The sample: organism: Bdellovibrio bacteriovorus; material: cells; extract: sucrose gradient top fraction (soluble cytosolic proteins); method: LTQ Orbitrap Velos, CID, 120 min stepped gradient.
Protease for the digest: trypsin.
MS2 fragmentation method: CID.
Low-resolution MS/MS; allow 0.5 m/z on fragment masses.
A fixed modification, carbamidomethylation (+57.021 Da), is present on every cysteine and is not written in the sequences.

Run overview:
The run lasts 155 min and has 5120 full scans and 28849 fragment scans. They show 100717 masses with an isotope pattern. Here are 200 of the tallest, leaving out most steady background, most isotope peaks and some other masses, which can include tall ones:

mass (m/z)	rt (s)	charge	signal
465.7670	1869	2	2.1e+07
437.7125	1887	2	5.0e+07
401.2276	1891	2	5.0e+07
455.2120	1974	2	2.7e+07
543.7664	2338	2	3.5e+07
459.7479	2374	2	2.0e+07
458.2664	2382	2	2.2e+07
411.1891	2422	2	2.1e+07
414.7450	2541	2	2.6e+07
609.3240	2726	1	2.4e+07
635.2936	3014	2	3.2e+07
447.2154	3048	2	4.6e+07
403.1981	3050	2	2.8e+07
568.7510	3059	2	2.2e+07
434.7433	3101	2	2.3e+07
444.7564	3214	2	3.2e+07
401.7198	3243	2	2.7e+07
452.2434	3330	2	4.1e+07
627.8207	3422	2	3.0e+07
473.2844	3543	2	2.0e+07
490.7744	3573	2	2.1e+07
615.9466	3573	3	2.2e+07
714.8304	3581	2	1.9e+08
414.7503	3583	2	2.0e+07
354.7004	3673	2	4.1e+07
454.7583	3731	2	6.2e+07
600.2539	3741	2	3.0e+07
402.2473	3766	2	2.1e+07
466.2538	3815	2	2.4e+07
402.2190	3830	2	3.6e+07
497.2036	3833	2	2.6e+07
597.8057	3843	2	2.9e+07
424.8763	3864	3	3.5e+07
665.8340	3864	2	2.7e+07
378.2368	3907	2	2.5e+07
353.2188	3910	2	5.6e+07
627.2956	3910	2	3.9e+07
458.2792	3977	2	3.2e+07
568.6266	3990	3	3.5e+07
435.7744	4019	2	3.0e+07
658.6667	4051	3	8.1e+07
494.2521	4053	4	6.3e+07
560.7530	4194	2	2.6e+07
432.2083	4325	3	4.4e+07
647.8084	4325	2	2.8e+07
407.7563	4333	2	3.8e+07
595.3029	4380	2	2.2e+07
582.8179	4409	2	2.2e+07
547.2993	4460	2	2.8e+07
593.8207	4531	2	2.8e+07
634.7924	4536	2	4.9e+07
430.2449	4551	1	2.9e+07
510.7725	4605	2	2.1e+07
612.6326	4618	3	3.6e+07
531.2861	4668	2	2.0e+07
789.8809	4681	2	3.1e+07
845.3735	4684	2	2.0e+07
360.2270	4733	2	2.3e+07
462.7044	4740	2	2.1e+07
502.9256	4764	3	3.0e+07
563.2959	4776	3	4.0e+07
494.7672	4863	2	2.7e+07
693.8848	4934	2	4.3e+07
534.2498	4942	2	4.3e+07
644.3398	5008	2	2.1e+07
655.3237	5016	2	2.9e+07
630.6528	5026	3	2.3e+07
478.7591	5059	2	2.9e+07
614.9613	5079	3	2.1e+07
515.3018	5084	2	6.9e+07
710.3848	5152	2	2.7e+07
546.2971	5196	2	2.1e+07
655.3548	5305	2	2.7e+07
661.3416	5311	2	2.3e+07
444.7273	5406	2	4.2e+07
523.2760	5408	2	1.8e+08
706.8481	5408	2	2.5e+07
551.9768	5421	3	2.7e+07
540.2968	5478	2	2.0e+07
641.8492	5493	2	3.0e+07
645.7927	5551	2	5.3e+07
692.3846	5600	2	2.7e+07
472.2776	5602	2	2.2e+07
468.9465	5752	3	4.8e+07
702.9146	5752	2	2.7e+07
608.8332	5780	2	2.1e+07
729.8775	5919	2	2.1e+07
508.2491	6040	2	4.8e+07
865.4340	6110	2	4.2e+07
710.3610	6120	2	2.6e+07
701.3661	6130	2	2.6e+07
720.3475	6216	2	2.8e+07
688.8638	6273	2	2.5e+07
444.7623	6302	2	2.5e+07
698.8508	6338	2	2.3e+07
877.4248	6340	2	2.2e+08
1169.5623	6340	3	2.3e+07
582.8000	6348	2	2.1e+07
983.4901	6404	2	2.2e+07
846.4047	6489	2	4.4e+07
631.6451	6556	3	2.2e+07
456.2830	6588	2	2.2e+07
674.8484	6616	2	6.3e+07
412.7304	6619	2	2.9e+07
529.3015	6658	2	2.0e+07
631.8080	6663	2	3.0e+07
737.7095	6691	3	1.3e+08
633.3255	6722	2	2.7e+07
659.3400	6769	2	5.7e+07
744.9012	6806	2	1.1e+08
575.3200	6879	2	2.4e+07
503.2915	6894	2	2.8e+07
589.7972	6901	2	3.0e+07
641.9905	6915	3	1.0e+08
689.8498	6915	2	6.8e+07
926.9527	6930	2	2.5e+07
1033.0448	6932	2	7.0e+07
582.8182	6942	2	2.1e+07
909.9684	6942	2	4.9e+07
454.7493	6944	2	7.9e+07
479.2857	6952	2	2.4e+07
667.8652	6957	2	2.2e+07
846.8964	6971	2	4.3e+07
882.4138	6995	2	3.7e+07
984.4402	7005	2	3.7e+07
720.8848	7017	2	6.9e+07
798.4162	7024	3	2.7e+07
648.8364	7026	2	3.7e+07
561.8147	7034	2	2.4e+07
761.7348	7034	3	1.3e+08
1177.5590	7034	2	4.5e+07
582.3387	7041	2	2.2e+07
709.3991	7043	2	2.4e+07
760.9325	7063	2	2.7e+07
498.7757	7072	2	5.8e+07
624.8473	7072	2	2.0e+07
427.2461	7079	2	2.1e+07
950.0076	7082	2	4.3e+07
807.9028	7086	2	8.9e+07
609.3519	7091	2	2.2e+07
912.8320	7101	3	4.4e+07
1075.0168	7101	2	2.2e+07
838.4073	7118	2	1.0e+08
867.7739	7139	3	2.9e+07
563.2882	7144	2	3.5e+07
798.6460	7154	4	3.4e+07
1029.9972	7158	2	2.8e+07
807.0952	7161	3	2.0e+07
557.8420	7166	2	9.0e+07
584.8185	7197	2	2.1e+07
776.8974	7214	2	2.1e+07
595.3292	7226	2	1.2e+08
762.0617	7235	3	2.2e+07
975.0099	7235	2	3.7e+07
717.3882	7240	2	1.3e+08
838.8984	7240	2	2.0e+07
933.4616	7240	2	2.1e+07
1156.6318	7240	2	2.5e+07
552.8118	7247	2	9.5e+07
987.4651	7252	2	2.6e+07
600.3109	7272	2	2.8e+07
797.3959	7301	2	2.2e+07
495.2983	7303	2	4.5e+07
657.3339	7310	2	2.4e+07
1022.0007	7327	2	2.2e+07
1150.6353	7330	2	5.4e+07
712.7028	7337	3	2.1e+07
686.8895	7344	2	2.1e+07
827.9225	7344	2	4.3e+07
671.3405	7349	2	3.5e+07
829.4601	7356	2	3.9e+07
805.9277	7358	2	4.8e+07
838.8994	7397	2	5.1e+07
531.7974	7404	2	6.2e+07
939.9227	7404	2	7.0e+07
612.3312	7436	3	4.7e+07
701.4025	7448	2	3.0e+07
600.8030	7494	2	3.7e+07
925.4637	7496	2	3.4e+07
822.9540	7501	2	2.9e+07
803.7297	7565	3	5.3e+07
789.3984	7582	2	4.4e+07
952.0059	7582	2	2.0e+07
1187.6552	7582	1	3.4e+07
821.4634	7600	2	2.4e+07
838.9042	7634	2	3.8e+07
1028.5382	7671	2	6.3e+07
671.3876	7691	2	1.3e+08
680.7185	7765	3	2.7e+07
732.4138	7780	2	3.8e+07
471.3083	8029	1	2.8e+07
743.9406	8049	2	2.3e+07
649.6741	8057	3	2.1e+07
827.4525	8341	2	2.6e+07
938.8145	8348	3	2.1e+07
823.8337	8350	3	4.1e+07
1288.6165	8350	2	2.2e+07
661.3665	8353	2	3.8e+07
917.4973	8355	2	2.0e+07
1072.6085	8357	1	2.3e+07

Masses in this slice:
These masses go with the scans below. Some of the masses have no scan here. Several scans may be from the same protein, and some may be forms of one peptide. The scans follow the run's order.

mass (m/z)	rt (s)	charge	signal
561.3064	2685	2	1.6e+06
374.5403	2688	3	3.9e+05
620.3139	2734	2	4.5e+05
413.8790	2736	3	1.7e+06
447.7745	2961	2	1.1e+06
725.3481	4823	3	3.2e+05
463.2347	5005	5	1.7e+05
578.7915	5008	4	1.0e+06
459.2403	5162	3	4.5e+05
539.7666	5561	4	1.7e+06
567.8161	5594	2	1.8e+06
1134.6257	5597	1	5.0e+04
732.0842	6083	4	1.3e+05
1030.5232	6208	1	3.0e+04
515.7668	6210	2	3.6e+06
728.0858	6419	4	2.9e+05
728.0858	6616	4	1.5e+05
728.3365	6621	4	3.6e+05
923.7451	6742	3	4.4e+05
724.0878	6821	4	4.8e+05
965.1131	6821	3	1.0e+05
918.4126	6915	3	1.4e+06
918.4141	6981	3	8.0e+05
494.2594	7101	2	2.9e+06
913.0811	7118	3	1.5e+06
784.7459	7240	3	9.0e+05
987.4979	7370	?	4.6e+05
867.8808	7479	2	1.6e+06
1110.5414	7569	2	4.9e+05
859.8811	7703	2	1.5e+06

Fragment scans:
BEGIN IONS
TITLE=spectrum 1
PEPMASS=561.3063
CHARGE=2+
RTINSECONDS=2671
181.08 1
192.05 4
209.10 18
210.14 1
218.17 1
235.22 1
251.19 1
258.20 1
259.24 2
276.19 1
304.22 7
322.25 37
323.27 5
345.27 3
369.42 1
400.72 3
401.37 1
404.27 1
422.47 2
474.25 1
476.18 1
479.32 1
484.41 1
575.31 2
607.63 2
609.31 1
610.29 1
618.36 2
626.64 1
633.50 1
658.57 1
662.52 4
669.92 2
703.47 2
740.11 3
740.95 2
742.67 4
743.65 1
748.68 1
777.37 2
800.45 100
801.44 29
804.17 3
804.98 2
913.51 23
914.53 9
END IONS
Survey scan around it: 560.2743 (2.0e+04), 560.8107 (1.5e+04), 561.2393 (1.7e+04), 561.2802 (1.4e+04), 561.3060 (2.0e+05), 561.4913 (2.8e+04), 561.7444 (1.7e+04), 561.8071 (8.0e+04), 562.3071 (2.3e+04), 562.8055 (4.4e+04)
Fragment ions:
- 192.05: b2-NH3
- 209.10: b2
- 304.22: b3-H2O
- 322.25: b3
- 345.27: y3
- 400.72: y7++
- 800.45: y7
- 801.44: y7 isotope
- 913.51: y8
- 914.53: y8 isotope
Proposed peptide: AHLPQTEGLR
ID confidence: 99%
Lower-ranked matches: none
Protein: Predicted hydrolase or acyltransferase (Bd3483, Q6MHQ7)

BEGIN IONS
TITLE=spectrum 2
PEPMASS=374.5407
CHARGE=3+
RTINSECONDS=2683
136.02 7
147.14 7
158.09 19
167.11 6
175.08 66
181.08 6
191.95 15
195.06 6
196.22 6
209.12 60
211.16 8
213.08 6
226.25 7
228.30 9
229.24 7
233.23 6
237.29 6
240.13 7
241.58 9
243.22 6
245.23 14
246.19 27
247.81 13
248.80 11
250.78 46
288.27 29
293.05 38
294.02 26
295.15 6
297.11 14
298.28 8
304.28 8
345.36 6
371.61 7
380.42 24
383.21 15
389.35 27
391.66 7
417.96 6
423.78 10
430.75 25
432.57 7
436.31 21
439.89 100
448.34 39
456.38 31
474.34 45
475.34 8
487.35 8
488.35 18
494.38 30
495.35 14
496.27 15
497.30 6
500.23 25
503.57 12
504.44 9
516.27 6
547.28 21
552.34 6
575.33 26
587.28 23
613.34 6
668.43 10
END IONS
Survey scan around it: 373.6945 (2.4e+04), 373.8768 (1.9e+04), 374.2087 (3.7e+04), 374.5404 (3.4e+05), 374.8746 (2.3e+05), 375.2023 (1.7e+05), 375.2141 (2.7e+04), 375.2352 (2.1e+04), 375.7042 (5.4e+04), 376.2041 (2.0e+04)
Fragment ions:
- 158.09: y1-NH3
- 175.08: y1
- 181.08: a2
- 209.12: b2
- 288.27: y2
- 304.28: b3-H2O
- 389.35: b7++
- 474.34: y4 or b9++
- 547.28: b5
- 575.33: y5
Proposed peptide: AHLPQTEGLR
ID confidence: 98%
Lower-ranked matches: none
Protein: Predicted hydrolase or acyltransferase (Bd3483, Q6MHQ7)

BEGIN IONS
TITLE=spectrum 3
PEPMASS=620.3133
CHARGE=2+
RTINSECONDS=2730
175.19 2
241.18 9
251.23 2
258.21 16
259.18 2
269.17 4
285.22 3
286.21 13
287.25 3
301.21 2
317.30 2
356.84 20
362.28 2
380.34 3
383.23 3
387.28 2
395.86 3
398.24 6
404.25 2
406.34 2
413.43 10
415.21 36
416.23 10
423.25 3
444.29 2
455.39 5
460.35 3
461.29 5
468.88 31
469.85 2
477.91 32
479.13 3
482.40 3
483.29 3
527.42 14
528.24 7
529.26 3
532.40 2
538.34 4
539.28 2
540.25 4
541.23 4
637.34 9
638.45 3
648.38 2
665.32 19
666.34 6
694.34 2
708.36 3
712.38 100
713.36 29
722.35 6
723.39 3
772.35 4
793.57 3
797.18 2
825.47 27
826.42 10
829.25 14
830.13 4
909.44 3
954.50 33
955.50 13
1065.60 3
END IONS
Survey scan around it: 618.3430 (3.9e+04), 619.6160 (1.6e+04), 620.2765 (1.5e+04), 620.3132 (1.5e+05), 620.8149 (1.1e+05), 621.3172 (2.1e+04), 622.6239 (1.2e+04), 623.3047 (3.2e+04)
Fragment ions:
- 175.19: y1
- 258.21: a2
- 286.21: b2
- 317.30: y3
- 356.84: y8++
- 404.25: y4
- 413.43: y9++
- 415.21: b3
- 416.23: b3 isotope
- 444.29: y5-NH3
- 461.29: y5
- 468.88: y10-H2O++
- 477.91: y10++
- 527.42: y11++
- 637.34: a5
- 665.32: b5
- 666.34: b5 isotope
- 712.38: y8
- 713.36: y8 isotope
- 722.35: b6
- 723.39: b6 isotope
- 825.47: y9
- 826.42: y9 isotope
- 954.50: y10
- 955.50: y10 isotope
- 1065.60: b11
Proposed peptide: WVEIHGGGSAAR
ID confidence: 99%
Lower-ranked matches: none
Protein: Predicted hydrolase or acyltransferase (Bd3483, Q6MHQ7)

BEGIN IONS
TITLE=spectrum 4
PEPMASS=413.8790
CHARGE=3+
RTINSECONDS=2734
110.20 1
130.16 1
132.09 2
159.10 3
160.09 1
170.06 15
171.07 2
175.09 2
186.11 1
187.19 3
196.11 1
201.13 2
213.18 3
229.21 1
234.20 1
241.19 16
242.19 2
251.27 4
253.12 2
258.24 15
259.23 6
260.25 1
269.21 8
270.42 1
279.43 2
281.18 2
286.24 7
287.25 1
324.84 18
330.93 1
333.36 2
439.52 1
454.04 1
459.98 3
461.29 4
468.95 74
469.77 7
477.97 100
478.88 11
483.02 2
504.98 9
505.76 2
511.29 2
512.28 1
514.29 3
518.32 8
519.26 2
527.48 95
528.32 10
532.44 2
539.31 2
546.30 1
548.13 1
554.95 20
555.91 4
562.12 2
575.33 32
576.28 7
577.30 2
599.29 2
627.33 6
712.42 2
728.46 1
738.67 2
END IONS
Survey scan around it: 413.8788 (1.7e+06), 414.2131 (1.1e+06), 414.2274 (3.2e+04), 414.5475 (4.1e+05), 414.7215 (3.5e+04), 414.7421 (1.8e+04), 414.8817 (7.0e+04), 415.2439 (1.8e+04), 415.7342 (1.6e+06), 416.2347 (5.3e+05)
Same neutral mass as scan 3, in a different charge state and at about the same time. Shared peaks include that scan's b2, y5, y10++ and y11++.
Fragment ions:
- 258.24: a2
- 286.24: b2
- 333.36: b5++
- 461.29: y5
- 468.95: y10-H2O++
- 477.97: y10++
- 518.32: y6
- 519.26: y6 isotope
- 527.48: y11++
- 575.33: y7
- 576.28: y7 isotope
Proposed peptide: WVEIHGGGSAAR
ID confidence: 99%
Lower-ranked matches: none
Protein: Predicted hydrolase or acyltransferase (Bd3483, Q6MHQ7)

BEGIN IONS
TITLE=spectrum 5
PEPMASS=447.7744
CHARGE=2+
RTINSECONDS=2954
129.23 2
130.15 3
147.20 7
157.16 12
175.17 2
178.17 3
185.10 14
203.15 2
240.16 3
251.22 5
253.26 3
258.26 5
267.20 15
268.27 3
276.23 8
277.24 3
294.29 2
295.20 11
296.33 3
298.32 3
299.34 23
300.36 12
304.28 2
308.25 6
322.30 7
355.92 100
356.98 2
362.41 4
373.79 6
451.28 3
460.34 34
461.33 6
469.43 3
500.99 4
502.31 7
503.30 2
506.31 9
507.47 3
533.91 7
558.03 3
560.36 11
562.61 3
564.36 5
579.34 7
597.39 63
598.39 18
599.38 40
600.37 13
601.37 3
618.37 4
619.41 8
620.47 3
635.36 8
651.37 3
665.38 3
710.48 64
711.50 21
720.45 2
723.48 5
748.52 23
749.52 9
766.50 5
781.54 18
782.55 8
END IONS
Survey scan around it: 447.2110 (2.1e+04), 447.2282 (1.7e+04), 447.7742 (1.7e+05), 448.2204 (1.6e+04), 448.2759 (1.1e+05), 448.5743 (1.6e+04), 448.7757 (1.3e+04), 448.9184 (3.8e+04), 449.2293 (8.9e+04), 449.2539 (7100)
Fragment ions:
- 129.23: y1-H2O
- 130.15: y1-NH3
- 147.20: y1
- 157.16: a2
- 185.10: b2
- 258.26: y2-H2O
- 276.23: y2
- 298.32: b3
- 299.34: y5++
- 355.92: y6++
- 460.34: y4
- 461.33: y4 isotope
- 506.31: b5
- 507.47: b5 isotope
- 579.34: y5-H2O
- 597.39: y5
- 598.39: y5 isotope
- 619.41: b6
- 620.47: b6 isotope
- 710.48: y6
- 711.50: y6 isotope
- 720.45: a7
- 748.52: b7
- 749.52: b7 isotope
- 781.54: y7
- 782.55: y7 isotope
Proposed peptide: LALHALEK
ID confidence: 99%
Lower-ranked matches: none
Protein: Predicted hydrolase or acyltransferase (Bd3483, Q6MHQ7)

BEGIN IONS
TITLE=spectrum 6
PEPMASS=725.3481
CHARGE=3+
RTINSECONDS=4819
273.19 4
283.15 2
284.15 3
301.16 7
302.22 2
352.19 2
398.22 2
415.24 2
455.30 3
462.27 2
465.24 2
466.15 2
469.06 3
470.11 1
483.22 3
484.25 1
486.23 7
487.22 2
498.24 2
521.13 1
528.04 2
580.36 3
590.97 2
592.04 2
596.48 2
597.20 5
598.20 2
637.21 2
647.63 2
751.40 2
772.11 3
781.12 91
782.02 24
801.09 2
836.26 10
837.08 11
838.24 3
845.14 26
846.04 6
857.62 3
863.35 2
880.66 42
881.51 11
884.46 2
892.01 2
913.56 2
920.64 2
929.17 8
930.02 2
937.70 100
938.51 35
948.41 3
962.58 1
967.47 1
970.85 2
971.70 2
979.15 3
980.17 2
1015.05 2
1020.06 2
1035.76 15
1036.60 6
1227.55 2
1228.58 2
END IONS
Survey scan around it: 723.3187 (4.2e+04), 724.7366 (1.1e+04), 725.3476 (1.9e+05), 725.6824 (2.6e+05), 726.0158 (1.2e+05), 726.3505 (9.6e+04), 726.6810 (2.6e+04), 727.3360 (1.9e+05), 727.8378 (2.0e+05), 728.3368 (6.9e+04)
Fragment ions:
- 273.19: a2
- 284.15: b2-NH3
- 301.16: b2
- 398.22: b3-NH3
- 415.24: b3
- 486.23: b4
- 487.22: b4 isotope
- 597.20: b5-NH3
- 598.20: b5-NH3 isotope
- 772.11: y15-H2O++
- 781.12: y15++
- 836.26: y16-H2O++ or y16-NH3++
- 845.14: y16++
- 880.66: y17++
- 937.70: y18++
Proposed peptide: NWNAQPVFGGAEAEPSRSEK
ID confidence: 90%
Lower-ranked matches: none
Protein: Predicted hydrolase or acyltransferase (Bd3483, Q6MHQ7)

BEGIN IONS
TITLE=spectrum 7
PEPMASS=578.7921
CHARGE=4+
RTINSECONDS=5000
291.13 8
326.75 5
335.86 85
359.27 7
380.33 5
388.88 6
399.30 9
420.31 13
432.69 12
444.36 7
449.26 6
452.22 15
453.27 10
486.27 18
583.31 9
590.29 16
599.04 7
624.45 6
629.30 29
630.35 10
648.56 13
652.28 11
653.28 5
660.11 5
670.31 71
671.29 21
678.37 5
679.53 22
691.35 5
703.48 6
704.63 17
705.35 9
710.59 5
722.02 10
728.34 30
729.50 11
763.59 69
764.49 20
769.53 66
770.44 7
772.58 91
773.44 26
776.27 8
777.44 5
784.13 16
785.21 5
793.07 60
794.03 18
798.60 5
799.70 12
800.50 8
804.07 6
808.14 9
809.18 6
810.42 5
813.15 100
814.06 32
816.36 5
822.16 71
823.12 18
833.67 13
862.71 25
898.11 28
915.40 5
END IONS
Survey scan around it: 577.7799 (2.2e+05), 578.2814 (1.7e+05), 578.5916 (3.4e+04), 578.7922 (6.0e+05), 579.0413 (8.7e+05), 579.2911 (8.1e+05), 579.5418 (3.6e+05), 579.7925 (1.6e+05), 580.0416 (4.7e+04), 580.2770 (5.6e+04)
Fragment ions:
- 335.86: y6++
- 399.30: y3
- 486.27: y4
- 629.30: b5
- 630.35: b5 isotope
- 652.28: y6-H2O
- 670.31: y6
- 671.29: y6 isotope
- 722.02: b12++
- 728.34: b6
- 729.50: b6 isotope
- 763.59: b13-H2O++
- 769.53: y7
- 770.44: y7 isotope
- 772.58: b13++
- 793.07: y14++
- 822.16: b14++
- 898.11: y16-H2O++
Proposed peptide: RLTEEVPGFHFETVPSSSHR
ID confidence: 90%
Lower-ranked matches: none
Protein: Predicted hydrolase or acyltransferase (Bd3483, Q6MHQ7)

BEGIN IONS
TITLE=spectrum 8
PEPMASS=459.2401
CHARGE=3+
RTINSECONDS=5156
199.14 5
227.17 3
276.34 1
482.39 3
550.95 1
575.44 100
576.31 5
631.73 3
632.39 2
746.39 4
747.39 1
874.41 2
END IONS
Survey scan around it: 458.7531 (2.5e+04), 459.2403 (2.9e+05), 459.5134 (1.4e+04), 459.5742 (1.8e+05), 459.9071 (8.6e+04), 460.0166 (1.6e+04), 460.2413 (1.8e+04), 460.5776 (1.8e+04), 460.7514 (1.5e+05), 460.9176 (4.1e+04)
Fragment ions:
- 199.14: a2
- 227.17: b2
- 482.39: y8++
- 575.44: y9++
- 631.73: y10++
Proposed peptide: LIWMVGERDEK
ID confidence: 90%
Lower-ranked matches: none
Protein: Predicted hydrolase or acyltransferase (Bd3483, Q6MHQ7)

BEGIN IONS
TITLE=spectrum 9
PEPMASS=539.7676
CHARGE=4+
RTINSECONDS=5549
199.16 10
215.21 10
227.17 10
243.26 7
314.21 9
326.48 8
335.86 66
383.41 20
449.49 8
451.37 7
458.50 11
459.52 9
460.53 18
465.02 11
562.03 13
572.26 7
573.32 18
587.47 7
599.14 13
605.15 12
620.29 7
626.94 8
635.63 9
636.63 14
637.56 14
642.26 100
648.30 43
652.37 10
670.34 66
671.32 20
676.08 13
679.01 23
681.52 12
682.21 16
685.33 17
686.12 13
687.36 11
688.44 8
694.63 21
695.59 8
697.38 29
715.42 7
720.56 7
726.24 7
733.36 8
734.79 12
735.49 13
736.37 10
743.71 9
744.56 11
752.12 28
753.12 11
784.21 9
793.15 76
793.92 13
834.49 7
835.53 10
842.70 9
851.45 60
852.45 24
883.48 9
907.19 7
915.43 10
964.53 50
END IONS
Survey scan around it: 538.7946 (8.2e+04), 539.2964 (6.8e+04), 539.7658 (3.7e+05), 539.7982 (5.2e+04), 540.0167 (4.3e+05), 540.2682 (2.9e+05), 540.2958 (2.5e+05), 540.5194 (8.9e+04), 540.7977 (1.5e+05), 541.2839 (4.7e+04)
Against scan 7, this peptide measures about 156.10 Da lighter. Shared peaks include that scan's y6, y6++ and y14++. Moved by the same mass, divided by the ion's charge: that scan's b6 to 572.26 (b5 here), b13++ to 694.63 (b12++ here).
Fragment ions:
- 215.21: b2
- 335.86: y6++
- 572.26: b5
- 573.32: y5
- 605.15: y16+++
- 642.26: y11++
- 648.30: y17+++
- 670.34: y6
- 671.32: y6 isotope
- 694.63: b12++
- 726.24: b7
- 744.56: y13++
- 793.15: y14++
- 842.70: y15++
- 907.19: y16++
Proposed peptide: LTEEVPGFHFETVPSSSHR
ID confidence: 99%
Lower-ranked matches: none
Protein: Predicted hydrolase or acyltransferase (Bd3483, Q6MHQ7)

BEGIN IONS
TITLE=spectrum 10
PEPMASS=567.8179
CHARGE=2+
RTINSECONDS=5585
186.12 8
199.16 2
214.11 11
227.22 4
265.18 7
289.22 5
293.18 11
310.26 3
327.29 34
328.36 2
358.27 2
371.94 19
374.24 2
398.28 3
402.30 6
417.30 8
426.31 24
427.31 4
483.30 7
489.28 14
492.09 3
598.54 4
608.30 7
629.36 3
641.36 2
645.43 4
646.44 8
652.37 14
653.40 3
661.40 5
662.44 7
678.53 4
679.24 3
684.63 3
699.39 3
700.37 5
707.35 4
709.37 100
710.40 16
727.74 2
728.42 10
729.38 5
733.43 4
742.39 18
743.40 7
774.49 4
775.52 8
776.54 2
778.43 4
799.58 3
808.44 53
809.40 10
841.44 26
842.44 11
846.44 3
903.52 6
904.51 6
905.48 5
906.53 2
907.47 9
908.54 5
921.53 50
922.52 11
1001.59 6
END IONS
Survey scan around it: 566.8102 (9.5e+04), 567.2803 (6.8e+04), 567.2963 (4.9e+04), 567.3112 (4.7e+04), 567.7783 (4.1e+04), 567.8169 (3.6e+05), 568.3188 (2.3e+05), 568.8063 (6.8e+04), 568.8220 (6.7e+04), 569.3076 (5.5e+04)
Fragment ions:
- 186.12: a2
- 214.11: b2
- 289.22: y3
- 310.26: b3-NH3
- 327.29: b3
- 398.28: a4
- 402.30: y4
- 426.31: b4
- 427.31: b4 isotope
- 483.30: b5
- 489.28: y5
- 629.36: b6-NH3
- 646.44: b6
- 652.37: y6
- 653.40: y6 isotope
- 709.37: y7
- 710.40: y7 isotope
- 733.43: b7
- 808.44: y8
- 809.40: y8 isotope
- 846.44: b8
- 904.51: y9-NH3
- 921.53: y9
- 922.52: y9 isotope
Proposed peptide: NVLVGYSLGGR
ID confidence: 99%
Lower-ranked matches: none
Protein: Predicted hydrolase or acyltransferase (Bd3483, Q6MHQ7)

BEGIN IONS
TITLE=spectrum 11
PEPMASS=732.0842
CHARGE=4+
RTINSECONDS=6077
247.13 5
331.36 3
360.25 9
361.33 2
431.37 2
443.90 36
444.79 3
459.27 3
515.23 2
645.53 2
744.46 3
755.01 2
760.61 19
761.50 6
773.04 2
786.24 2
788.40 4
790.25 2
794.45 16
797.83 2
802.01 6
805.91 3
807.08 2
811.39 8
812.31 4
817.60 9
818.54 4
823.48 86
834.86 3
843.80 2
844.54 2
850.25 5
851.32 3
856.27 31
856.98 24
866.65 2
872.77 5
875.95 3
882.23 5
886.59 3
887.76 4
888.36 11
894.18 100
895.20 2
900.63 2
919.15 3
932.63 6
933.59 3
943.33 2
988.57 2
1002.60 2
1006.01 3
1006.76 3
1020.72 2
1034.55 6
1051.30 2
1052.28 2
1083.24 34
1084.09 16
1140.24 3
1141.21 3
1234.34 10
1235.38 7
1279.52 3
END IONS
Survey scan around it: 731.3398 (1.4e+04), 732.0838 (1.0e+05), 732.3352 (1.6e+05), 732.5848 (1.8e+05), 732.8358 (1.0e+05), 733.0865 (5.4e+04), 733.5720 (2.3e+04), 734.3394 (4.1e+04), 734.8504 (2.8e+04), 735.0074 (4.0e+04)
Fragment ions:
- 247.13: b2
- 331.36: y2
- 360.25: b3
- 361.33: b3 isotope
- 443.90: y7++
- 459.27: b4
- 760.61: y19+++
- 794.45: y20+++
- 823.48: y21+++
- 856.27: y22+++
- 886.59: y7
- 894.18: y23+++
- 932.63: y15++
- 1006.01: y16++
- 1020.72: b18++
- 1083.24: y18++
- 1140.24: y19++
- 1234.34: y21++
Proposed peptide: VM(ox)LVSTNPGFNDM(ox)HDSFDPISEERR
ID confidence: 99%
Lower-ranked matches: none
Protein: Predicted hydrolase or acyltransferase (Bd3483, Q6MHQ7)

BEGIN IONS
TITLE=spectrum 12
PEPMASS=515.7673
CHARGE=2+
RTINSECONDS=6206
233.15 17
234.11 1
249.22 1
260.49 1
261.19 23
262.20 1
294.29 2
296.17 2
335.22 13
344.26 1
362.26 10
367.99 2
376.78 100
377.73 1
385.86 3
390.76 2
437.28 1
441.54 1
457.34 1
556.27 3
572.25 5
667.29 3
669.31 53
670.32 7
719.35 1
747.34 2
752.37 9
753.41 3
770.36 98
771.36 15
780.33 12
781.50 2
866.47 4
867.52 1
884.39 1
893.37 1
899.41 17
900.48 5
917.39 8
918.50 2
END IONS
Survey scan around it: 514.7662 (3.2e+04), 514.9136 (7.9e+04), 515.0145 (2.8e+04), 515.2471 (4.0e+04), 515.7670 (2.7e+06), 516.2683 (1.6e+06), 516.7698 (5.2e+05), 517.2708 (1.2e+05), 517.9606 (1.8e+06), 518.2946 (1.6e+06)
Fragment ions:
- 233.15: a2
- 261.19: b2
- 294.29: y2
- 335.22: y5++
- 362.26: b3
- 376.78: y6-H2O++
- 385.86: y6++
- 556.27: b5-H2O
- 572.25: y4
- 669.31: y5
- 670.32: y5 isotope
- 752.37: y6-H2O
- 770.36: y6
- 771.36: y6 isotope
- 866.47: b7-H2O
- 867.52: b7-H2O isotope
- 884.39: b7
- 899.41: y7-H2O
- 917.39: y7
- 918.50: y7 isotope
Proposed peptide: IFTPDYFK
ID confidence: 99%
Lower-ranked matches: none
Protein: Predicted hydrolase or acyltransferase (Bd3483, Q6MHQ7)

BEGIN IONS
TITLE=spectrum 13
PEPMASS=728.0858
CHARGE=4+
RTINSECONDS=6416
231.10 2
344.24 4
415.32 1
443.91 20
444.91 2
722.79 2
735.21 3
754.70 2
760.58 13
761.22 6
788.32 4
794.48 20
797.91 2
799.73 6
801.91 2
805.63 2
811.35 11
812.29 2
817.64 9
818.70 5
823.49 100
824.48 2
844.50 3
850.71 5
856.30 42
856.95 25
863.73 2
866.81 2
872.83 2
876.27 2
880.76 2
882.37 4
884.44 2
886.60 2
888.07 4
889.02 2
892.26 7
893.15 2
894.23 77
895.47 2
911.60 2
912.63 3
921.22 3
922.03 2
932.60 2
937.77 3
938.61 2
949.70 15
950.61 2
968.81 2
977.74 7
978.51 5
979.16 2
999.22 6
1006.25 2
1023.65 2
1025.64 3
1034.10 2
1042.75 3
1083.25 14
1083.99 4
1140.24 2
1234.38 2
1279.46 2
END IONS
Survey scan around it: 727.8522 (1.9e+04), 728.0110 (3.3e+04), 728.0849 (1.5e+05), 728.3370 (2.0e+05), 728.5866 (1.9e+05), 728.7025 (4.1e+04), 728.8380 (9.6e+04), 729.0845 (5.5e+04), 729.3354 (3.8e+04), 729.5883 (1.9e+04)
Against scan 11, the neutral mass is about 15.99 Da lighter. Shared peaks include scan 11's y16++, y18++, y19+++, y20+++, y21++, y21+++, y22+++ and y23+++. Moved by the same mass: scan 11's b3 to 344.24.
Fragment ions:
- 344.24: b3
- 443.91: y7++
- 760.58: y19+++
- 794.48: y20+++
- 823.49: y21+++
- 856.30: y22+++
- 882.37: b9-NH3
- 894.23: y23+++
- 932.60: y15++
- 1006.25: y16++
- 1083.25: y18++
- 1234.38: y21++
Proposed peptide: VMLVSTNPGFNDM(ox)HDSFDPISEERR
ID confidence: 99%
Lower-ranked matches: none
Protein: Predicted hydrolase or acyltransferase (Bd3483, Q6MHQ7)

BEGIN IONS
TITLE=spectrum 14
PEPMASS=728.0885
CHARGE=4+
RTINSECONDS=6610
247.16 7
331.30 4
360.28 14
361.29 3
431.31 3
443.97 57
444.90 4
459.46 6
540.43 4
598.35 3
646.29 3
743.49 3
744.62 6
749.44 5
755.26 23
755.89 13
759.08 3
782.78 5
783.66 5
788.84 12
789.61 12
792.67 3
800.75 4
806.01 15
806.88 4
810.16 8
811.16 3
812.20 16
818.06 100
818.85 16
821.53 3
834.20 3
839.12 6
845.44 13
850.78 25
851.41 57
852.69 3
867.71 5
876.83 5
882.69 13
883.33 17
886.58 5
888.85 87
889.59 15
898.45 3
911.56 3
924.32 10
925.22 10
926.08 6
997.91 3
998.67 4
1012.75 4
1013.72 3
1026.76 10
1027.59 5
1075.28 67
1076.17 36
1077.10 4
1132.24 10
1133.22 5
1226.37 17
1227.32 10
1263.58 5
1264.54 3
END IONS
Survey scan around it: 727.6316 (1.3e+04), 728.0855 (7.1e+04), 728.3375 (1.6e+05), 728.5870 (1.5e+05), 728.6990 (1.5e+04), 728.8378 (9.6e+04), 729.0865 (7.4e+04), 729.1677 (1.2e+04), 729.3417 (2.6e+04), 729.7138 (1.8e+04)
Against scan 11, this peptide measures about 15.98 Da lighter. The peaks in common include that scan's b2, b3, y2, y7 and y7++. Shifted by that mass, divided by the ion's charge: scan 11's y15++ to 924.32, y16++ to 997.91, y18++ to 1075.28, y19++ to 1132.24, y19+++ to 755.26.
Fragment ions:
- 247.16: b2
- 331.30: y2
- 360.28: b3
- 361.29: b3 isotope
- 443.97: y7++
- 646.29: b12++
- 744.62: y12++
- 755.26: y19+++
- 788.84: y20+++
- 810.16: y13++
- 818.06: y21+++
- 850.78: y22+++
- 886.58: y7
- 888.85: y23+++
- 898.45: b9-NH3
- 924.32: y15++
- 997.91: y16++
- 1026.76: y17++
- 1075.28: y18++
- 1132.24: y19++
- 1226.37: y21++
Proposed peptide: VM(ox)LVSTNPGFNDMHDSFDPISEERR
ID confidence: 99%
Lower-ranked matches: none
Protein: Predicted hydrolase or acyltransferase (Bd3483, Q6MHQ7)

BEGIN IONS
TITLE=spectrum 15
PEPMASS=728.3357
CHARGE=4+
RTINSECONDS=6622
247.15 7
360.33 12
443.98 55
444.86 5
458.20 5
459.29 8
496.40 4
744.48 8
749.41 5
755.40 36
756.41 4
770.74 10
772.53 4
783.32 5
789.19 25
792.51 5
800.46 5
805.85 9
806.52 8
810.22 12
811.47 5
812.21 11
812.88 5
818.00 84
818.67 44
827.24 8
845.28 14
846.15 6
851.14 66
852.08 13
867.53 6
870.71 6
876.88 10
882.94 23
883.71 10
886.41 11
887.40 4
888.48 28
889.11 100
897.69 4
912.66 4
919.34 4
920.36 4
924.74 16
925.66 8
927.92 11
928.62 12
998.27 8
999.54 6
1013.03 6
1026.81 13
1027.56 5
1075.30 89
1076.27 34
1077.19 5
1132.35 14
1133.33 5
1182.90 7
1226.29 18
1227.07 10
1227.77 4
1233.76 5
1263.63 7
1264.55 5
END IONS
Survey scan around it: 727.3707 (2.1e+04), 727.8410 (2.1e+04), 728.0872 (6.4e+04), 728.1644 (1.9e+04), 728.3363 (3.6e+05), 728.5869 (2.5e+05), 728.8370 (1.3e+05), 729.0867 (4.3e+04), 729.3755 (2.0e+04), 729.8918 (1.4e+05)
Relative to scan 14, this peptide measures about 0.99 Da heavier. The peaks in common include that scan's y15++, y17++, y18++, y19++, y19+++, y21+++, y22+++ and y23+++.
Fragment ions:
- 247.15: b2
- 360.33: b3
- 443.98: y7++
- 459.29: b4
- 755.40: y19+++
- 789.19: y6 or y20+++
- 810.22: y13++
- 818.00: y21+++
- 851.14: y22+++
- 867.53: y14++
- 886.41: y7
- 887.40: y7 isotope
- 889.11: y23+++
- 924.74: y15++
- 1013.03: b18++
- 1026.81: y17++
- 1075.30: y18++
- 1132.35: y19++
- 1182.90: y20++
- 1226.29: b22++ or y21++
Proposed peptide: VM(ox)LVSTNPGFN(deam)DMHDSFDPISEERR
ID confidence: 80%
Lower-ranked matches: VM(ox)LVSTNPGFNDMHDSFDPISEERR picked at isotope +1, 5%
Deamidation and a 13C precursor both add about 1 Da.
Protein: Predicted hydrolase or acyltransferase (Bd3483, Q6MHQ7)

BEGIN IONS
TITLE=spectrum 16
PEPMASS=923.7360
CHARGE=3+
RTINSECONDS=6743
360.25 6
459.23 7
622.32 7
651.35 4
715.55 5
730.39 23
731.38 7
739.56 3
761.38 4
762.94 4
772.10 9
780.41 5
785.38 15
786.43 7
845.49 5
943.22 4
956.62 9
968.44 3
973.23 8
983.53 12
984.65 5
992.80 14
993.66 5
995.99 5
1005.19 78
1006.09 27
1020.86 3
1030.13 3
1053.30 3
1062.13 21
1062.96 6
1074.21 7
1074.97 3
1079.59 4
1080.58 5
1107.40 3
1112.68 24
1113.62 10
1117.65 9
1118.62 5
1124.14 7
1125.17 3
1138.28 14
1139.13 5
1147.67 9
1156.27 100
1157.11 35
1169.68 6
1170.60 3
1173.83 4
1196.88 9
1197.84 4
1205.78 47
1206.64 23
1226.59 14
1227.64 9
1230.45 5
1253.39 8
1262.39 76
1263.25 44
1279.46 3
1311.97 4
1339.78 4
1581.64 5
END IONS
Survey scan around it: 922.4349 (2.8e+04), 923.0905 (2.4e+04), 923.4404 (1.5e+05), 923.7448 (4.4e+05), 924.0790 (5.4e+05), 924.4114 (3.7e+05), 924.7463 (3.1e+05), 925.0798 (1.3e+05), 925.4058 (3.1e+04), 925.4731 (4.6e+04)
Relative to scan 14, the neutral mass is about 140.14 Da lighter. Shared peaks include scan 14's b3. Shifted by that mass, divided by the ion's charge: that scan's y17++ to 956.62 (y16++ here), y18++ to 1005.19 (y17++ here), y19++ to 1062.13 (y18++ here), y21++ to 1156.27 (y20++ here).
Fragment ions:
- 360.25: b3
- 459.23: b4
- 730.39: y6
- 731.38: y6 isotope
- 761.38: b7
- 956.62: y16++
- 1005.19: y17++
- 1062.13: y18++
- 1079.59: y9
- 1112.68: y19++
- 1156.27: y20++
- 1196.88: y21-H2O++ or y21-NH3++
- 1205.78: y21++
- 1262.39: y22++
Proposed peptide: VM(ox)LVSTNPGFNDM(ox)HDSFDPISEER
ID confidence: 90%
Lower-ranked matches: none
Protein: Predicted hydrolase or acyltransferase (Bd3483, Q6MHQ7)

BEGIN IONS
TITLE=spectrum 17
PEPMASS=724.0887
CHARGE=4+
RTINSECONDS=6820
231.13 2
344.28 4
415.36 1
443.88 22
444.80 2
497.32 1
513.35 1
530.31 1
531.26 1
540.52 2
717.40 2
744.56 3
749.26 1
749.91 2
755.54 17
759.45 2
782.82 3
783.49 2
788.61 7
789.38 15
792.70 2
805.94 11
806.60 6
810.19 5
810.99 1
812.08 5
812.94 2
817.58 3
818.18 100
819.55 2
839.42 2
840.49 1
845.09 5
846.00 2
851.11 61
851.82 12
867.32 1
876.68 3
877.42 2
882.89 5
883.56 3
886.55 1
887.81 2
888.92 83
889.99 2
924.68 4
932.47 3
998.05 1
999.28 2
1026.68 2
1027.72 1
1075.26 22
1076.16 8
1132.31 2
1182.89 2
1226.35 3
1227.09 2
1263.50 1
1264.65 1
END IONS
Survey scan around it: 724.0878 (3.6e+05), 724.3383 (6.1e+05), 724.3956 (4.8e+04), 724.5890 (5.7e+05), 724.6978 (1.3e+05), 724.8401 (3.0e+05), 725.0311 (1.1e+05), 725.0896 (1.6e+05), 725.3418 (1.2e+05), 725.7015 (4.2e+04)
Compared with scan 13, this peptide measures about 15.99 Da lighter. Shared peaks include scan 13's b3 and y7++. Moved by the same mass, divided by the ion's charge: that scan's y15++ to 924.68, y18++ to 1075.26, y21++ to 1226.35, y21+++ to 818.18, y22+++ to 851.11.
Fragment ions:
- 231.13: b2
- 344.28: b3
- 443.88: y7++
- 744.56: y12++
- 789.38: y6
- 810.19: y13++
- 818.18: y21+++
- 851.11: y22+++
- 924.68: y15++
- 1026.68: y17++
- 1075.26: y18++
- 1132.31: y19++
- 1226.35: y21++
Proposed peptide: VMLVSTNPGFNDMHDSFDPISEERR
ID confidence: 99%
Lower-ranked matches: none
Protein: Predicted hydrolase or acyltransferase (Bd3483, Q6MHQ7)

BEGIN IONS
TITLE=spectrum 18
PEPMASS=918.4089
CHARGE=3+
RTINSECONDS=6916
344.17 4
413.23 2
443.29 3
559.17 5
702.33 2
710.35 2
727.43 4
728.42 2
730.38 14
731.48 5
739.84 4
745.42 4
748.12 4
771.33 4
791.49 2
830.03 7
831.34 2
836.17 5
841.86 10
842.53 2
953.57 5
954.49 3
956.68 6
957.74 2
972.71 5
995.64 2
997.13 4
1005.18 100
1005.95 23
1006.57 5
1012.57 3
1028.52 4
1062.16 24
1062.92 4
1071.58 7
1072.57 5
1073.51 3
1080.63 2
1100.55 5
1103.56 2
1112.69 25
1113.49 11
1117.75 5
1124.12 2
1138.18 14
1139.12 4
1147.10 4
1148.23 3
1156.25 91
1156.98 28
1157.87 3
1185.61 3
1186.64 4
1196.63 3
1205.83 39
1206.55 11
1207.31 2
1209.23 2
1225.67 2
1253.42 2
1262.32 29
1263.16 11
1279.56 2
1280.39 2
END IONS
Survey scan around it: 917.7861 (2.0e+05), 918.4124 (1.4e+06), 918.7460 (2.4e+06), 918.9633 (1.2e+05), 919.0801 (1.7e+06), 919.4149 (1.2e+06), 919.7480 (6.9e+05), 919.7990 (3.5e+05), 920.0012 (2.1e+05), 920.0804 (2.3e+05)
Relative to scan 16, this peptide measures about 15.98 Da lighter. Shared peaks include scan 16's y6, y17++, y18++, y19++, y20++, y21++ and y22++. Moved by the same mass: scan 16's b3 to 344.17, b4 to 443.29, b7 to 745.42.
Fragment ions:
- 344.17: b3
- 443.29: b4
- 727.43: b7-H2O
- 730.38: y6
- 731.48: y6 isotope
- 739.84: y12++
- 745.42: b7
- 841.86: y22+++
- 842.53: b8
- 1005.18: y17++
- 1012.57: b18++
- 1028.52: b10-H2O
- 1062.16: y18++
- 1112.69: y19++
- 1156.25: y20++
- 1205.83: y21++
- 1225.67: b22++
- 1262.32: y22++
Proposed peptide: VMLVSTNPGFNDM(ox)HDSFDPISEER
ID confidence: 99%
Lower-ranked matches: none
Protein: Predicted hydrolase or acyltransferase (Bd3483, Q6MHQ7)

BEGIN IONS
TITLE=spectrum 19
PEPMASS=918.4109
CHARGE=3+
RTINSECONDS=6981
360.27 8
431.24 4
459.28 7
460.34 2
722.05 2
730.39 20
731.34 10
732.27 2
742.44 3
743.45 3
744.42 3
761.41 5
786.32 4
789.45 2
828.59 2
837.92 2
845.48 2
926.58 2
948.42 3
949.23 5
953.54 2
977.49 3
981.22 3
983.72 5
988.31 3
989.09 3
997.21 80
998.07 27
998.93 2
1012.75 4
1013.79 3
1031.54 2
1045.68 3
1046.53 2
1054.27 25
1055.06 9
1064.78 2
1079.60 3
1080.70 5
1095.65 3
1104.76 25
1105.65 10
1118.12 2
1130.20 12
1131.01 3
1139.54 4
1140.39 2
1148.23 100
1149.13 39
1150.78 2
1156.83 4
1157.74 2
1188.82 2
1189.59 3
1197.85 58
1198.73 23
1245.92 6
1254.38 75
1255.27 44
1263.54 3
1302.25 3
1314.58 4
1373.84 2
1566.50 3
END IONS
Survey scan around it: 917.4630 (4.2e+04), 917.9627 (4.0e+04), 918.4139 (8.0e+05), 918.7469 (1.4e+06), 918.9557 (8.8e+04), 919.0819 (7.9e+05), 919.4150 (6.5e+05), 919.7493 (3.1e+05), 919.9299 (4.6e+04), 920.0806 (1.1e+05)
Against scan 16, this peptide measures about 15.98 Da lighter. The peaks in common include that scan's b3, b4, b7, y6 and y9. Moved by the same mass, divided by the ion's charge: that scan's y16++ to 948.42, y17++ to 997.21, y18++ to 1054.27, y19++ to 1104.76, y20++ to 1148.23.
Fragment ions:
- 360.27: b3
- 459.28: b4
- 460.34: b4 isotope
- 730.39: y6
- 731.34: y6 isotope
- 743.45: b7-H2O
- 761.41: b7
- 845.48: y7
- 948.42: y16++
- 997.21: y17++
- 1054.27: y18++
- 1079.60: y9
- 1104.76: y19++
- 1148.23: y20++
- 1197.85: y21++
- 1254.38: y22++
- 1314.58: y11-NH3
Proposed peptide: VM(ox)LVSTNPGFNDMHDSFDPISEER
ID confidence: 99%
Lower-ranked matches: none
Protein: Predicted hydrolase or acyltransferase (Bd3483, Q6MHQ7)

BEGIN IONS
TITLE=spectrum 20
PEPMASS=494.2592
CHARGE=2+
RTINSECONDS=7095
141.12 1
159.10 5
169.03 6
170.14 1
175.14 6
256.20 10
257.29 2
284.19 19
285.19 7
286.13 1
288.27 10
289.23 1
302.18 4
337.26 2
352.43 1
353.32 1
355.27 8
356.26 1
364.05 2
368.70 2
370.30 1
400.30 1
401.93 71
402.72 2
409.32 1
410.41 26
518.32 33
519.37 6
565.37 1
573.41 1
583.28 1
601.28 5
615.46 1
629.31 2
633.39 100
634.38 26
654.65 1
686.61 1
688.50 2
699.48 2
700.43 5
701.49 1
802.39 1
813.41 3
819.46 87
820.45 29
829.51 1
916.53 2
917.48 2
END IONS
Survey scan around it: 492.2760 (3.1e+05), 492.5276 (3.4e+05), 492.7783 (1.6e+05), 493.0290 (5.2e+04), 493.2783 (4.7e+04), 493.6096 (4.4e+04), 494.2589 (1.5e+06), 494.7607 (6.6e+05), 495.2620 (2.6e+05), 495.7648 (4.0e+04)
Fragment ions:
- 159.10: Imm-W
- 169.03: b2
- 175.14: y1
- 288.27: y2
- 355.27: b3
- 356.26: b3 isotope
- 410.41: y6++
- 518.32: y4
- 519.37: y4 isotope
- 601.28: b5
- 633.39: y5
- 634.38: y5 isotope
- 700.43: b6
- 701.49: b6 isotope
- 813.41: b7
- 819.46: y6
- 820.45: y6 isotope
- 916.53: y7
Proposed peptide: APWDMVLR
ID confidence: 99%
Lower-ranked matches: none
Protein: Predicted hydrolase or acyltransferase (Bd3483, Q6MHQ7)

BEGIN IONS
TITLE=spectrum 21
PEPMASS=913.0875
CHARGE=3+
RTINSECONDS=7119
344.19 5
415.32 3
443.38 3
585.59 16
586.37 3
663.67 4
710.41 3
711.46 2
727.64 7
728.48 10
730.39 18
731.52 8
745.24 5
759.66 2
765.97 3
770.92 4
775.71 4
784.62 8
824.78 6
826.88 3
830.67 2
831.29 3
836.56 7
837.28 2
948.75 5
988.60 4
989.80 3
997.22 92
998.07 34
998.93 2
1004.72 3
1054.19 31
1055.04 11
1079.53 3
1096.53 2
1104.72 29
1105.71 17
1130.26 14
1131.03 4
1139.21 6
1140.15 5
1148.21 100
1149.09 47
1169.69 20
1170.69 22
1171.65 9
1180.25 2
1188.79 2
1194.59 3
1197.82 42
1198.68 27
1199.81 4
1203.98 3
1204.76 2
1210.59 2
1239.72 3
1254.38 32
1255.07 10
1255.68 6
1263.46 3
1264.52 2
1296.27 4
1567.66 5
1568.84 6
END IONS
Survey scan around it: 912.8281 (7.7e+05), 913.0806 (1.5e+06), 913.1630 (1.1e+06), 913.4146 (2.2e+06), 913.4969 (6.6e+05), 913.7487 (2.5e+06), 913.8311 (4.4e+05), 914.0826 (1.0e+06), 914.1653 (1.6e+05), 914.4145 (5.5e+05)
Against scan 18, this peptide measures about 15.96 Da lighter. The peaks in common include that scan's b3, b4, b7 and y6. Moved by the same mass, divided by the ion's charge: scan 18's b18++ to 1004.72, y17++ to 997.22, y18++ to 1054.19, y19++ to 1104.72, y20++ to 1148.21.
Fragment ions:
- 344.19: b3
- 443.38: b4
- 728.48: b7-NH3
- 730.39: y6
- 731.52: y6 isotope
- 745.24: b7
- 997.22: y17++
- 1004.72: b18++
- 1054.19: y18++
- 1079.53: y9
- 1104.72: y19++
- 1148.21: y20++
- 1194.59: y10
- 1197.82: y21++
- 1254.38: y22++
Proposed peptide: VMLVSTNPGFNDMHDSFDPISEER
ID confidence: 90%
Lower-ranked matches: none
Protein: Predicted hydrolase or acyltransferase (Bd3483, Q6MHQ7)

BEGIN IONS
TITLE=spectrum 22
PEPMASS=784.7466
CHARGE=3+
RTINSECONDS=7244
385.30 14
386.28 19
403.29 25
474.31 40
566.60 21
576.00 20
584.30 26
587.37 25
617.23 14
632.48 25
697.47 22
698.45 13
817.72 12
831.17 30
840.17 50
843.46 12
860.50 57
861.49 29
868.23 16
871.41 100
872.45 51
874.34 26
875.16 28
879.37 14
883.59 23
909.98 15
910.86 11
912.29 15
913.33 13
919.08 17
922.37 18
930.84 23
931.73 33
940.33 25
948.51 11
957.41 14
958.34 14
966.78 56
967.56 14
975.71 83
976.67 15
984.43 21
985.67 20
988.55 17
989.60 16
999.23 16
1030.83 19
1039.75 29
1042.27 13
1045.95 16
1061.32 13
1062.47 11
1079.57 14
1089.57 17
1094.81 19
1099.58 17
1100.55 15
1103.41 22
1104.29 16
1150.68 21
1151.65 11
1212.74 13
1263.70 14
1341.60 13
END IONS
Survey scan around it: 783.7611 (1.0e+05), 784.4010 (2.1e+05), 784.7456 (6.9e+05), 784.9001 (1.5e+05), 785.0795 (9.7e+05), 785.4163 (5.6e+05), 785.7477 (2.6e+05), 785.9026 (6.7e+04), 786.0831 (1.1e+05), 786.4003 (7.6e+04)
Fragment ions:
- 385.30: y3-H2O
- 386.28: y3-NH3
- 403.29: y3
- 474.31: y4
- 576.00: b10++
- 587.37: y5
- 632.48: b11++
- 831.17: b14-H2O++
- 840.17: b14++
- 843.46: y7-NH3
- 860.50: y7
- 883.59: b15++
- 940.33: b16++
- 948.51: b8-H2O
- 966.78: b17-H2O++
- 975.71: b17++
- 988.55: y8
- 1030.83: y18++ or b18-H2O++
- 1039.75: b18++
- 1079.57: b9
- 1089.57: y9
- 1150.68: b10
- 1151.65: b10 isotope
- 1263.70: b11
Proposed peptide: EYSRETLSLALTQWSLAQQK
ID confidence: 99%
Lower-ranked matches: none
Protein: Predicted hydrolase or acyltransferase (Bd3483, Q6MHQ7)

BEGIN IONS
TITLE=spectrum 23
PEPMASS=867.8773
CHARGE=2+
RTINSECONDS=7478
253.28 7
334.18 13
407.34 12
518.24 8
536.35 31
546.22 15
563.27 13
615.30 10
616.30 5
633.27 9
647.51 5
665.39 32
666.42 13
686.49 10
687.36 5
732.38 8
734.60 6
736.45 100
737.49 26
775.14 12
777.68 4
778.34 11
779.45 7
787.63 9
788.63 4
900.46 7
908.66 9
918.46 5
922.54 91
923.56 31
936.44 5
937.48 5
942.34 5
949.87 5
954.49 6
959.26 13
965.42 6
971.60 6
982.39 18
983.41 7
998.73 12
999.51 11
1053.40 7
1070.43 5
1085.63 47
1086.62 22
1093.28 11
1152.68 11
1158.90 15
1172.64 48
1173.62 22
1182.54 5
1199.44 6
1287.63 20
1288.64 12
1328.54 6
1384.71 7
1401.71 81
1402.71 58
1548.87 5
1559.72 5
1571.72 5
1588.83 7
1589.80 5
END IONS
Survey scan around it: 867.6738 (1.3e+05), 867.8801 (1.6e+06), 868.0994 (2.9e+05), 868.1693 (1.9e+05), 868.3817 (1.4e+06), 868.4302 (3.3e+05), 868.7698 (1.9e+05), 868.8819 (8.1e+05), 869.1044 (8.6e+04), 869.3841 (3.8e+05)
Fragment ions:
- 334.18: b2
- 407.34: y3
- 536.35: y4
- 546.22: b4-NH3
- 563.27: b4
- 633.27: b5-NH3
- 647.51: y5-H2O
- 665.39: y5
- 666.42: y5 isotope
- 736.45: y6
- 737.49: y6 isotope
- 775.14: y12++
- 922.54: y7
- 923.56: y7 isotope
- 982.39: b7-NH3
- 983.41: b7-NH3 isotope
- 1053.40: b8-NH3
- 1070.43: b8
- 1085.63: y8
- 1086.62: y8 isotope
- 1172.64: y9
- 1173.62: y9 isotope
- 1182.54: b9-NH3
- 1199.44: b9
- 1287.63: y10
- 1288.64: y10 isotope
- 1328.54: b10
- 1384.71: y11-NH3
- 1401.71: y11
- 1402.71: y11 isotope
- 1548.87: y12
- 1571.72: b12-NH3
- 1588.83: b12
- 1589.80: b12 isotope
Proposed peptide: WM(ox)NDSYWAEEFLK
ID confidence: 99%
Lower-ranked matches: none
Protein: Predicted hydrolase or acyltransferase (Bd3483, Q6MHQ7)

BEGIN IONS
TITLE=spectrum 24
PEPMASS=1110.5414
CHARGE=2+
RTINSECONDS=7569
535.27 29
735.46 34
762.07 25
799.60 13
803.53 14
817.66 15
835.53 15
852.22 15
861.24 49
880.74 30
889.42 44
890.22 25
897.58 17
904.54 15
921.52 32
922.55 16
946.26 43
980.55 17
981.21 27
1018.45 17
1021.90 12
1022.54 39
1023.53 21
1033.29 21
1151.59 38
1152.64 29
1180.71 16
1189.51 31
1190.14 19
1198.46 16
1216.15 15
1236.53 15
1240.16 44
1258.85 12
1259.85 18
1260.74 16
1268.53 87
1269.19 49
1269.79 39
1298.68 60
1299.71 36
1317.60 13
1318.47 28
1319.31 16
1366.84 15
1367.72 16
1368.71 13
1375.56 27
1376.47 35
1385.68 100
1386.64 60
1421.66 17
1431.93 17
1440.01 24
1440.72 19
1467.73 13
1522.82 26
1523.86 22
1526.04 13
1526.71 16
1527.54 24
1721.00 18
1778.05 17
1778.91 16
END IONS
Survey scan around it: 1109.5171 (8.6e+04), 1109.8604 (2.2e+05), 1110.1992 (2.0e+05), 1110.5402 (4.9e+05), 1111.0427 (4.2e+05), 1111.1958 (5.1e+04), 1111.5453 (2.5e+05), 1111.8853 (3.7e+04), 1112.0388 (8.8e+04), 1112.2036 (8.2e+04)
Fragment ions:
- 535.27: y4
- 735.46: y6
- 762.07: y12++
- 835.53: b8
- 861.24: y14++
- 889.42: y15++
- 904.54: b9-H2O
- 921.52: y7
- 922.55: b9
- 946.26: y16++
- 1022.54: y8
- 1023.53: y8 isotope
- 1151.59: y9
- 1152.64: y9 isotope
- 1180.71: b11-H2O
- 1298.68: y10
- 1367.72: y11-H2O
- 1385.68: y11
- 1386.64: y11 isotope
- 1467.73: b13-H2O
- 1522.82: y12
- 1523.86: y12 isotope
- 1721.00: y14
Proposed peptide: ELSLGPTHSFETWAENFVR
ID confidence: 99%
Lower-ranked matches: none
Protein: Predicted hydrolase or acyltransferase (Bd3483, Q6MHQ7)

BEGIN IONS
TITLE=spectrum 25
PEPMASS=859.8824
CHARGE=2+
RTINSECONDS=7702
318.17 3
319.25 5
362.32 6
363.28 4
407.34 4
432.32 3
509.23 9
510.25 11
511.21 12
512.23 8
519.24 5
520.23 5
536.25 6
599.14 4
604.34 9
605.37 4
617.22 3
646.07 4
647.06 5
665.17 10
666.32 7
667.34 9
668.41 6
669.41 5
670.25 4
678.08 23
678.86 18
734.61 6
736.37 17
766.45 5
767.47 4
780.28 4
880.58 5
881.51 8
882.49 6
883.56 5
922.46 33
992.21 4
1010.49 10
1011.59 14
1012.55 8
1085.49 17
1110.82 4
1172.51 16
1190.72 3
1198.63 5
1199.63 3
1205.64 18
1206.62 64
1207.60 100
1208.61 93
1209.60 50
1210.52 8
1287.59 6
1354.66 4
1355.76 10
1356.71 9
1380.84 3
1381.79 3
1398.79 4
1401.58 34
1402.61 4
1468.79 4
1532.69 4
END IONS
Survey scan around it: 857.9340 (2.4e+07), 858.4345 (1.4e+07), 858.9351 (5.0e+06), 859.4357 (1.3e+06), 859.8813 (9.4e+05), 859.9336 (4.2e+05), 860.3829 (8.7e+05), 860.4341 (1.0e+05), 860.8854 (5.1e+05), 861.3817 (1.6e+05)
Compared with scan 23, this peptide measures about 15.99 Da lighter. Recurring here: scan 23's y4, y5, y6, y7, y8, y9, y10 and y11. Moved by the same mass: scan 23's b2 to 318.17, y12 to 1532.69.
Fragment ions:
- 318.17: b2
- 407.34: y3
- 536.25: y4
- 617.22: b5-NH3
- 665.17: y5
- 736.37: y6
- 780.28: b6-NH3
- 922.46: y7
- 1085.49: y8
- 1172.51: y9
- 1287.59: y10
- 1401.58: y11
- 1402.61: y11 isotope
- 1532.69: y12
Proposed peptide: WMNDSYWAEEFLK
ID confidence: 99%
Lower-ranked matches: none
Protein: Predicted hydrolase or acyltransferase (Bd3483, Q6MHQ7)

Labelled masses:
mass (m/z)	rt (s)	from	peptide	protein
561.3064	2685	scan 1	AHLPQTEGLR	Predicted hydrolase or acyltransferase (Q6MHQ7)
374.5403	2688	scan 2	AHLPQTEGLR	Predicted hydrolase or acyltransferase (Q6MHQ7)
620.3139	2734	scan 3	WVEIHGGGSAAR	Predicted hydrolase or acyltransferase (Q6MHQ7)
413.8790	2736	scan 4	WVEIHGGGSAAR	Predicted hydrolase or acyltransferase (Q6MHQ7)
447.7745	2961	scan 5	LALHALEK	Predicted hydrolase or acyltransferase (Q6MHQ7)
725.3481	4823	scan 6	NWNAQPVFGGAEAEPSRSEK	Predicted hydrolase or acyltransferase (Q6MHQ7)
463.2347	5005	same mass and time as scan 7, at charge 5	RLTEEVPGFHFETVPSSSHR	Predicted hydrolase or acyltransferase (Q6MHQ7)
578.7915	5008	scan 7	RLTEEVPGFHFETVPSSSHR	Predicted hydrolase or acyltransferase (Q6MHQ7)
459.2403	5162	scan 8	LIWMVGERDEK	Predicted hydrolase or acyltransferase (Q6MHQ7)
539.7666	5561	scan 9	LTEEVPGFHFETVPSSSHR	Predicted hydrolase or acyltransferase (Q6MHQ7)
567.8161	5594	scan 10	NVLVGYSLGGR	Predicted hydrolase or acyltransferase (Q6MHQ7)
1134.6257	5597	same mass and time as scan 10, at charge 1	NVLVGYSLGGR	Predicted hydrolase or acyltransferase (Q6MHQ7)
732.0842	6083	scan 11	VM(ox)LVSTNPGFNDM(ox)HDSFDPISEERR	Predicted hydrolase or acyltransferase (Q6MHQ7)
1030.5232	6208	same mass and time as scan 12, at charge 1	IFTPDYFK	Predicted hydrolase or acyltransferase (Q6MHQ7)
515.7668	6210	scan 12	IFTPDYFK	Predicted hydrolase or acyltransferase (Q6MHQ7)
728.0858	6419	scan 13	VMLVSTNPGFNDM(ox)HDSFDPISEERR	Predicted hydrolase or acyltransferase (Q6MHQ7)
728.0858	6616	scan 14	VM(ox)LVSTNPGFNDMHDSFDPISEERR	Predicted hydrolase or acyltransferase (Q6MHQ7)
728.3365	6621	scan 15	VM(ox)LVSTNPGFN(deam)DMHDSFDPISEERR (uncertain)	Predicted hydrolase or acyltransferase (Q6MHQ7)
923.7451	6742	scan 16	VM(ox)LVSTNPGFNDM(ox)HDSFDPISEER	Predicted hydrolase or acyltransferase (Q6MHQ7)
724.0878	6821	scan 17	VMLVSTNPGFNDMHDSFDPISEERR	Predicted hydrolase or acyltransferase (Q6MHQ7)
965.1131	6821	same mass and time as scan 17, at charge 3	VMLVSTNPGFNDMHDSFDPISEERR	Predicted hydrolase or acyltransferase (Q6MHQ7)
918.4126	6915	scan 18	VMLVSTNPGFNDM(ox)HDSFDPISEER	Predicted hydrolase or acyltransferase (Q6MHQ7)
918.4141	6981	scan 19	VM(ox)LVSTNPGFNDMHDSFDPISEER	Predicted hydrolase or acyltransferase (Q6MHQ7)
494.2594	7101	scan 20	APWDMVLR	Predicted hydrolase or acyltransferase (Q6MHQ7)
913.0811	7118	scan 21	VMLVSTNPGFNDMHDSFDPISEER	Predicted hydrolase or acyltransferase (Q6MHQ7)
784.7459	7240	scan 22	EYSRETLSLALTQWSLAQQK	Predicted hydrolase or acyltransferase (Q6MHQ7)
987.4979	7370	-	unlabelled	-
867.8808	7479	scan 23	WM(ox)NDSYWAEEFLK	Predicted hydrolase or acyltransferase (Q6MHQ7)
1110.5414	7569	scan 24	ELSLGPTHSFETWAENFVR	Predicted hydrolase or acyltransferase (Q6MHQ7)
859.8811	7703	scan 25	WMNDSYWAEEFLK	Predicted hydrolase or acyltransferase (Q6MHQ7)

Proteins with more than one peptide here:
- Scans 1, 2, 3, 4, 5, 6, 7, 8, 9, 10, 11, 12, 13, 14, 15, 16, 17, 18, 19, 20, 21, 22, 23, 24 and 25: 15 peptides of Predicted hydrolase or acyltransferase (Bd3483, Q6MHQ7). These scans cover residues 21-88, 96-120, 123-183, 196-206 and 213-232 of its 253 residues.